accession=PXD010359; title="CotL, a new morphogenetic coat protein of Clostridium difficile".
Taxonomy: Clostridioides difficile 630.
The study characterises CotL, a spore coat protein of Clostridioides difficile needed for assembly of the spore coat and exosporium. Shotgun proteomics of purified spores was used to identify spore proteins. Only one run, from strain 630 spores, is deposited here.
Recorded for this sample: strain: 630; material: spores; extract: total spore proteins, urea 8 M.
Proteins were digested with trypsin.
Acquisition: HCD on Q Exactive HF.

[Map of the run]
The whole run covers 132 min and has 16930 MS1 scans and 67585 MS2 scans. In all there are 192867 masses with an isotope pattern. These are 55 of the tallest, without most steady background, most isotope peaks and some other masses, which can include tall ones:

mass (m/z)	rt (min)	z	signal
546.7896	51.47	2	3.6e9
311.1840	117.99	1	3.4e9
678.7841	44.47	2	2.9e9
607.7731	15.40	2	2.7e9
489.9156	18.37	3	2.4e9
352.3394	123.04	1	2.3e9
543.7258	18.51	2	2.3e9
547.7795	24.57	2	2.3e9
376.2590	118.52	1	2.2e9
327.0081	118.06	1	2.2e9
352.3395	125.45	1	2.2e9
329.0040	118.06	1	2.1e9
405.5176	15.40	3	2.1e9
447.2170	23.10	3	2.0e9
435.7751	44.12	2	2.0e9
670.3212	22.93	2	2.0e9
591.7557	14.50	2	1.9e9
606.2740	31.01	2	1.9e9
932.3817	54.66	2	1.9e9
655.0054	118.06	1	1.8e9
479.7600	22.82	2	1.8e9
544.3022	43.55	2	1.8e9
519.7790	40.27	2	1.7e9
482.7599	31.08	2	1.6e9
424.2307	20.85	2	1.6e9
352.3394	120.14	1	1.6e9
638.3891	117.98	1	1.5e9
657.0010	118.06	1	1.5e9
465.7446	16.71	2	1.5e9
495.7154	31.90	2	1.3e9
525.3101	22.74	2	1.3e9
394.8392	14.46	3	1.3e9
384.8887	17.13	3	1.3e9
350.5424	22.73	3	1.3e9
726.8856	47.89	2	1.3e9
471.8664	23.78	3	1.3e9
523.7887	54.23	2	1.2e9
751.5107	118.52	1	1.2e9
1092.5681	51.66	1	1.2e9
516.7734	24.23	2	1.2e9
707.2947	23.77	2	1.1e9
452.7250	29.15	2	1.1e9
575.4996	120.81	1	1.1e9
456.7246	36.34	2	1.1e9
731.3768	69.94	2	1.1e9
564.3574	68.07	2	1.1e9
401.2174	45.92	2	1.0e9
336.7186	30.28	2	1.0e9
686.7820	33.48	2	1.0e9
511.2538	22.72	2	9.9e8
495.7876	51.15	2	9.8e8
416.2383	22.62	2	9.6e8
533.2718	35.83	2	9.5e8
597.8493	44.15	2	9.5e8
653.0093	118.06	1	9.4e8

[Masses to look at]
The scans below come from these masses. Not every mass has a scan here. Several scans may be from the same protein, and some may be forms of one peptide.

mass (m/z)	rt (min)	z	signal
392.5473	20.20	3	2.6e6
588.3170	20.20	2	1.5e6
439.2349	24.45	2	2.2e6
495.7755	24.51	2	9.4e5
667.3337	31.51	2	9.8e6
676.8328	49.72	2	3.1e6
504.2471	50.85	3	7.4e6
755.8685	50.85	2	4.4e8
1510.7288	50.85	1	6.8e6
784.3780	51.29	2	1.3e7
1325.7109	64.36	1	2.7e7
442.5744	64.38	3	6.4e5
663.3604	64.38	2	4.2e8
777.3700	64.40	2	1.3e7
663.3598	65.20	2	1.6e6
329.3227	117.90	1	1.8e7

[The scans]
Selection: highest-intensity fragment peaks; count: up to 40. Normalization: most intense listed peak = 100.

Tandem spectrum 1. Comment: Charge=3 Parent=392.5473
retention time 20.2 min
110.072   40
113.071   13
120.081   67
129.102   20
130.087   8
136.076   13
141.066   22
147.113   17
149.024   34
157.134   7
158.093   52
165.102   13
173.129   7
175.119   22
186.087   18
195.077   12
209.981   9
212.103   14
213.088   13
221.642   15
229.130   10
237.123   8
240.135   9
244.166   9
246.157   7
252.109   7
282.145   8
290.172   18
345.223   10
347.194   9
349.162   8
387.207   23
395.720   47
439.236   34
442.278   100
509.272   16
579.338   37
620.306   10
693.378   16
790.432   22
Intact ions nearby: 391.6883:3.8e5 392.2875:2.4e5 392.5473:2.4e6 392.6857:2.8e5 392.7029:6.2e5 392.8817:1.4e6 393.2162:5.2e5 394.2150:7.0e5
Rank 1: NALSPNHPVAR
How sure: high, 99%
Peak assignments: 175.119 = y1, 246.157 = y2, 345.223 = y3, 442.278 = y4, 221.642 = y4++, 579.338 = y5, 290.172 = y5++, 693.378 = y6, 347.194 = y6++, 790.432 = y7, 395.720 = y7++, 439.236 = y8++, 186.087 = b2, 229.130 = y2-NH3, 387.207 = y7-NH3++, 282.145 = b3-NH3, 158.093 = a2, 212.103 = int(PN), 252.109 = int(NH), 349.162 = int(PNH), 110.072 = immonium H

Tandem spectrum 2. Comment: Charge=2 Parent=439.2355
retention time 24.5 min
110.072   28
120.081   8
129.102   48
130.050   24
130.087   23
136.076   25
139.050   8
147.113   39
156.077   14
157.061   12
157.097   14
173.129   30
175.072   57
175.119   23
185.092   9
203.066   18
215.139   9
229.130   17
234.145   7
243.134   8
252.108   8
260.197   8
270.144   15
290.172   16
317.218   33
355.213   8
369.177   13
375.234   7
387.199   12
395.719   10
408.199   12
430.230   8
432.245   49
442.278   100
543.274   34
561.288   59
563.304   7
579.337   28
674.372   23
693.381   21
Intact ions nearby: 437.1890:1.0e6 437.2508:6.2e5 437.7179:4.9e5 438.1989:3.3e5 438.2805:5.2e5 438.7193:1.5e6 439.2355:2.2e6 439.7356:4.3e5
Compared with scan 1, the neutral mass is about 298.16 Da lighter. Recurring here: scan 1's y1, y4, y5, y5++, y6 and y7++.
Rank 1: SPNHPVAR
How sure: high, 99%
Peak assignments: 175.119 = y1, 442.278 = y4, 579.337 = y5, 290.172 = y5++, 693.381 = y6, 395.719 = y7++, 185.092 = b2, 229.130 = y2-NH3, 157.097 = a2, 430.230 = parent-H2O++, 110.072 = immonium H

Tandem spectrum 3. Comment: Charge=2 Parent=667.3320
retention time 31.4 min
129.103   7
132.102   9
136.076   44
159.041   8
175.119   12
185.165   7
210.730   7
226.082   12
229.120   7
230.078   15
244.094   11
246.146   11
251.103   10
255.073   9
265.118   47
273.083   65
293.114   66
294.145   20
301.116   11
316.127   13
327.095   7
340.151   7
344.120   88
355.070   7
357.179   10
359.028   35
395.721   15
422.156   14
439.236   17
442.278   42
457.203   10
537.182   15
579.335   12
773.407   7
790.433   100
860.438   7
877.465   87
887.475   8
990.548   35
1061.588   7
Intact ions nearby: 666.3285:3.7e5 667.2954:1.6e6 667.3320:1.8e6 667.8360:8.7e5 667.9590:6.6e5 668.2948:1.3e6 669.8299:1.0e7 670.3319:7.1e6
Compared with scan 1, this peptide measures about 158.03 Da heavier. Recurring here: scan 1's y1, y4, y5, y7, y7++ and y8++. Moved by the same mass: scan 1's b2 to 344.120 (b3 here).
Rank 1: (+43.01)-DNALSPNHPVAR
How sure: fairly high, 85%
Not ruled out: other (very low, 15%)
Peak assignments: 175.119 = y1, 442.278 = y4, 579.335 = y5, 790.433 = y7, 395.721 = y7++, 877.465 = y8, 439.236 = y8++, 990.548 = y9, 1061.588 = y10, 159.041 = b1, 273.083 = b2, 344.120 = b3, 457.203 = b4, 773.407 = y7-NH3, 860.438 = y8-NH3, 255.073 = b2-H2O, 327.095 = b3-NH3, 316.127 = a3

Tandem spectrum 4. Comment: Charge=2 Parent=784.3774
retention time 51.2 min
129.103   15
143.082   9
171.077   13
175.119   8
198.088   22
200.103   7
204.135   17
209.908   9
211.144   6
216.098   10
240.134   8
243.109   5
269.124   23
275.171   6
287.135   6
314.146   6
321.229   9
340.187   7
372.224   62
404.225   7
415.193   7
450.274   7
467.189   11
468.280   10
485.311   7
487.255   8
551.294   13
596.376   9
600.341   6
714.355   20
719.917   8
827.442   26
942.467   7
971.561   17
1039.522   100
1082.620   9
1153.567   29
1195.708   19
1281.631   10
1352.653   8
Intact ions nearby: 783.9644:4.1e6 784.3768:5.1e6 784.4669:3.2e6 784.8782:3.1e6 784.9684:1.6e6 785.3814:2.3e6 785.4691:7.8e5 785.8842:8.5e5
Rank 1: (+57.02)-GTAQNPDIYFQTR
How sure: medium, 70%
Not ruled out: other (very low, 30%)
Peak assignments: 175.119 = y1, 404.225 = y3, 551.294 = y4, 714.355 = y5, 827.442 = y6, 942.467 = y7, 1039.522 = y8, 1153.567 = y9, 1281.631 = y10, 1352.653 = y11, 216.098 = b2, 287.135 = b3, 415.193 = b4, 198.088 = b2-H2O, 269.124 = b3-H2O, 200.103 = int(AQ), 243.109 = int(QN), 314.146 = int(AQN)

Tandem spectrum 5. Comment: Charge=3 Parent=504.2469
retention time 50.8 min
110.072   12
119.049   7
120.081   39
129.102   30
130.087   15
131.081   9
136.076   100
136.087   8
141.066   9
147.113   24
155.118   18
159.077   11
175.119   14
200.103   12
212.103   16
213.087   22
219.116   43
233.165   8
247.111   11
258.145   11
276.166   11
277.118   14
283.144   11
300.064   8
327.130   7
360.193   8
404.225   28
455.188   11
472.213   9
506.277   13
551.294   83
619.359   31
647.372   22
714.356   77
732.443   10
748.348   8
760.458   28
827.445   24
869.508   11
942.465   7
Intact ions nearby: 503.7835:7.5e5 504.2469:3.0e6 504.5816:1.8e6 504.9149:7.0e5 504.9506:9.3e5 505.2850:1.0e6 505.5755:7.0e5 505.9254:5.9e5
Rank 1: GTAQNPDIYFQTR
How sure: high, 99%
Peak assignments: 175.119 = y1, 276.166 = y2, 404.225 = y3, 551.294 = y4, 714.356 = y5, 827.445 = y6, 942.465 = y7, 159.077 = b2, 472.213 = b5, 141.066 = b2-H2O, 212.103 = b3-H2O, 455.188 = b5-NH3, 131.081 = a2, 200.103 = int(AQ), 213.087 = int(PD), 327.130 = int(NPD), 120.081 = immonium F, 136.076 = immonium Y

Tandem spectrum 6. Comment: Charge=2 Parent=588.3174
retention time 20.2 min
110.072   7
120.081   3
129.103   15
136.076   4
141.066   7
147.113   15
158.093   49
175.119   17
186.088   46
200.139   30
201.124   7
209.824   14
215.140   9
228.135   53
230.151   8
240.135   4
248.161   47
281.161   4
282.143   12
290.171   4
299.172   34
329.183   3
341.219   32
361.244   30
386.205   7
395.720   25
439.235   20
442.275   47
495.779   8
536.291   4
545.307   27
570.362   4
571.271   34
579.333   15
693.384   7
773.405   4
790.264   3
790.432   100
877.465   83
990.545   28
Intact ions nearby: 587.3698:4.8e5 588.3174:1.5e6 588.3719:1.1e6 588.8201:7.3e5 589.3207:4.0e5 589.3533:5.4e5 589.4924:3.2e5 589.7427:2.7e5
Same neutral mass as scan 1, in a different charge state and at about the same time. Recurring here: that scan's y1, y4, y5, y5++, y6, y7, y7++ and y8++.
Rank 1: NALSPNHPVAR
How sure: high, 99%
Peak assignments: 175.119 = y1, 442.275 = y4, 579.333 = y5, 290.171 = y5++, 693.384 = y6, 790.432 = y7, 395.720 = y7++, 877.465 = y8, 439.235 = y8++, 990.545 = y9, 495.779 = y9++, 186.088 = b2, 299.172 = b3, 386.205 = b4, 773.405 = y7-NH3, 281.161 = b3-H2O, 282.143 = b3-NH3, 158.093 = a2, 201.124 = int(LS), 110.072 = immonium H

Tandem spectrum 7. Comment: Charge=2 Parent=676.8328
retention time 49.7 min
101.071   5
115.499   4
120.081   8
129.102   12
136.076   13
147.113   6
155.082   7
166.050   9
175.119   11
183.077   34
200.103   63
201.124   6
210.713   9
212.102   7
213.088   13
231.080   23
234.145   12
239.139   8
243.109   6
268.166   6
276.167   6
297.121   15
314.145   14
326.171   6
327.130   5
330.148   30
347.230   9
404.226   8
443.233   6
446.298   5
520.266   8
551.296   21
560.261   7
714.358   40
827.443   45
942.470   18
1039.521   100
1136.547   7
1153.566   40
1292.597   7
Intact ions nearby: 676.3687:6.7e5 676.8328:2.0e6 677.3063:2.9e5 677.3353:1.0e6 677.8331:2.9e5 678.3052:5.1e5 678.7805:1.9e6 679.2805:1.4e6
Relative to scan 5, the neutral mass is about 158.07 Da lighter. Recurring here: scan 5's y1, y2, y3, y4, y5, y6 and y7. Moved by the same mass: scan 5's b5 to 314.145 (b3 here).
Rank 1: AQNPDIYFQTR
How sure: high, 99%
Peak assignments: 175.119 = y1, 276.167 = y2, 404.226 = y3, 551.296 = y4, 714.358 = y5, 827.443 = y6, 942.470 = y7, 1039.521 = y8, 520.266 = y8++, 1153.566 = y9, 200.103 = b2, 314.145 = b3, 1136.547 = y9-NH3, 183.077 = b2-NH3, 297.121 = b3-NH3, 212.102 = int(NP), 213.088 = int(PD), 243.109 = int(QN), 326.171 = int(PDI), 327.130 = int(NPD), 101.071 = immonium Q, 120.081 = immonium F, 136.076 = immonium Y

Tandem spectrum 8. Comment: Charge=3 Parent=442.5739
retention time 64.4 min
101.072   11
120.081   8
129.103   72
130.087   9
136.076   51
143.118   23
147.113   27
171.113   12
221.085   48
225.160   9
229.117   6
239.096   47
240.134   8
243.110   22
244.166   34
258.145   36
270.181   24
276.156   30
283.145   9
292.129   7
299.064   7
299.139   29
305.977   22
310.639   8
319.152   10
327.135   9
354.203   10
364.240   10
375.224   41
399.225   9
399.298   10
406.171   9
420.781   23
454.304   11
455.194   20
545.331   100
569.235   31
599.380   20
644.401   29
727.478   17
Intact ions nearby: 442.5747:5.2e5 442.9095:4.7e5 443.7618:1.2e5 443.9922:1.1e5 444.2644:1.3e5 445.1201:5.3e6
Rank 1: YYQNIVGIVEK
How sure: high, 99%
Peak assignments: 147.113 = y1, 276.156 = y2, 375.224 = y3, 545.331 = y5, 644.401 = y6, 327.135 = b2, 455.194 = b3, 569.235 = b4, 129.103 = y1-H2O, 130.087 = y1-NH3, 258.145 = y2-H2O, 299.139 = a2, 143.118 = int(GI-CO), 171.113 = int(GI), 229.117 = int(VE), 243.110 = int(QN), 270.181 = int(IVG), 292.129 = int(YQ), 399.225 = int(GIVE), 406.171 = int(YQN), 101.072 = immonium Q, 136.076 = immonium Y

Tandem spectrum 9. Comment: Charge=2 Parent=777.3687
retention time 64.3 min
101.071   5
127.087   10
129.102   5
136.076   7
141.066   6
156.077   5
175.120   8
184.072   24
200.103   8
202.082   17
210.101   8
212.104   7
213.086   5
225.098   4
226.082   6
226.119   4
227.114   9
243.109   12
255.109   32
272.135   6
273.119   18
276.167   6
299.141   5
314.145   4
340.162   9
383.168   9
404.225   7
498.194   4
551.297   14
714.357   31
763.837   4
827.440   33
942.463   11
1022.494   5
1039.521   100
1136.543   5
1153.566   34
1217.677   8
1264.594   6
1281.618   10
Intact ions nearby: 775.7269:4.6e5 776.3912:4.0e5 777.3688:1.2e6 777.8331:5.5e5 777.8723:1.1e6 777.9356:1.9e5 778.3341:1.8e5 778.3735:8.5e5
Relative to scan 5, the neutral mass is about 43.00 Da heavier. Recurring here: that scan's y1, y2, y3, y4, y5, y6 and y7. Moved by the same mass: that scan's b2 to 202.082.
Rank 1: (+43.01)-GTAQNPDIYFQTR
How sure: medium, 70%
Not ruled out: other (very low, 30%)
Peak assignments: 175.120 = y1, 276.167 = y2, 404.225 = y3, 551.297 = y4, 714.357 = y5, 827.440 = y6, 942.463 = y7, 1039.521 = y8, 1153.566 = y9, 1281.618 = y10, 202.082 = b2, 273.119 = b3, 1022.494 = y8-NH3, 1136.543 = y9-NH3, 1264.594 = y10-NH3, 184.072 = b2-H2O, 255.109 = b3-H2O, 383.168 = b4-H2O, 498.194 = b5-NH3, 200.103 = int(AQ), 212.104 = int(NP), 213.086 = int(PD), 243.109 = int(QN), 314.145 = int(AQN), 340.162 = int(QNP), 101.071 = immonium Q, 136.076 = immonium Y

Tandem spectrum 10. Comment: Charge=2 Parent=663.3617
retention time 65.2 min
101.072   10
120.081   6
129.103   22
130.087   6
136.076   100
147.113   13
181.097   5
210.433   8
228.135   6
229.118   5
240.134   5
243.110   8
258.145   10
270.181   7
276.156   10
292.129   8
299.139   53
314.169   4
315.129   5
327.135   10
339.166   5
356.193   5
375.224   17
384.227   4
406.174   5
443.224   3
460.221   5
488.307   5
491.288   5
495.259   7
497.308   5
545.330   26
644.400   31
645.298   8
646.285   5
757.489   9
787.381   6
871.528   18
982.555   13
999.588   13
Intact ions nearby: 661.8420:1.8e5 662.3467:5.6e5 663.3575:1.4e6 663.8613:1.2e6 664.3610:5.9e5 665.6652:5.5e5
The same neutral mass as scan 8, in a different charge state. Recurring here: scan 8's b2, y1, y2, y3, y5 and y6.
Rank 1: YYQNIVGIVEK
How sure: high, 99%
Peak assignments: 147.113 = y1, 276.156 = y2, 375.224 = y3, 488.307 = y4, 545.330 = y5, 644.400 = y6, 757.489 = y7, 871.528 = y8, 999.588 = y9, 327.135 = b2, 129.103 = y1-H2O, 130.087 = y1-NH3, 258.145 = y2-H2O, 982.555 = y9-NH3, 491.288 = y9-H2O++, 299.139 = a2, 228.135 = int(NI), 229.118 = int(VE), 243.110 = int(QN), 270.181 = int(IVG), 292.129 = int(YQ), 356.193 = int(QNI), 384.227 = int(NIVG), 406.174 = int(YQN), 101.072 = immonium Q, 136.076 = immonium Y

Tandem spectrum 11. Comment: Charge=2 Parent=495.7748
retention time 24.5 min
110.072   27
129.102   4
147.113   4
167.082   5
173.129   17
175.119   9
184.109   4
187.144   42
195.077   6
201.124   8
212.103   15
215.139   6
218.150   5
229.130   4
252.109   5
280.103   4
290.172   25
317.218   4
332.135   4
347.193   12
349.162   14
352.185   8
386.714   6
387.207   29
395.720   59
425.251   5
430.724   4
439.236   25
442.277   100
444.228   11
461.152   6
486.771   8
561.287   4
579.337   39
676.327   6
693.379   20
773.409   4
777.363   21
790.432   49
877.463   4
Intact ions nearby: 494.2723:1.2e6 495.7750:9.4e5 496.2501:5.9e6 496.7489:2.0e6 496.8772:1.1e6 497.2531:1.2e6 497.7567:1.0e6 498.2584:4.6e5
Relative to scan 2, the neutral mass is about 113.08 Da heavier. Recurring here: scan 2's y1, y4, y5, y5++, y6 and y7++.
Rank 1: LSPNHPVAR
How sure: high, 99%
Peak assignments: 175.119 = y1, 442.277 = y4, 579.337 = y5, 290.172 = y5++, 693.379 = y6, 347.193 = y6++, 790.432 = y7, 395.720 = y7++, 877.463 = y8, 439.236 = y8++, 201.124 = b2, 229.130 = y2-NH3, 425.251 = y4-NH3, 773.409 = y7-NH3, 387.207 = y7-NH3++, 430.724 = y8-NH3++, 173.129 = a2, 486.771 = parent-H2O++, 184.109 = int(PN-CO), 212.103 = int(PN), 252.109 = int(NH), 349.162 = int(PNH), 110.072 = immonium H

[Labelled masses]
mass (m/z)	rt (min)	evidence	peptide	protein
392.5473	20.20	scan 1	NALSPNHPVAR	pfo
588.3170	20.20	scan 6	NALSPNHPVAR	pfo
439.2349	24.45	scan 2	SPNHPVAR	pfo
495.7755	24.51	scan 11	LSPNHPVAR	pfo
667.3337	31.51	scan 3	(+43.01)-DNALSPNHPVAR	pfo
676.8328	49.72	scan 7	AQNPDIYFQTR	pfo
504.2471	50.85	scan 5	GTAQNPDIYFQTR	pfo
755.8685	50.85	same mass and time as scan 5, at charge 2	GTAQNPDIYFQTR	pfo
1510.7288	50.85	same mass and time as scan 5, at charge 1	GTAQNPDIYFQTR	pfo
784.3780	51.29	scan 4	(+57.02)-GTAQNPDIYFQTR (uncertain)	pfo, if the peptide is right
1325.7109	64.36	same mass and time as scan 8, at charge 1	YYQNIVGIVEK	pfo
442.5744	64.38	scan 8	YYQNIVGIVEK	pfo
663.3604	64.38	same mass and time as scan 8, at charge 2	YYQNIVGIVEK	pfo
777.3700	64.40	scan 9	(+43.01)-GTAQNPDIYFQTR (uncertain)	pfo, if the peptide is right
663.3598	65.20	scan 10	YYQNIVGIVEK	pfo
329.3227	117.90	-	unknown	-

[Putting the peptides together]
- Scans 1, 2, 3, 5, 6, 7, 8, 10 and 11: 7 peptides of Pyruvate:ferredoxin oxidoreductase (pfo, Q183B6). These scans cover residues 205-229 and 235-245 of its 1179 residues. Scans 4 and 9 may belong here too.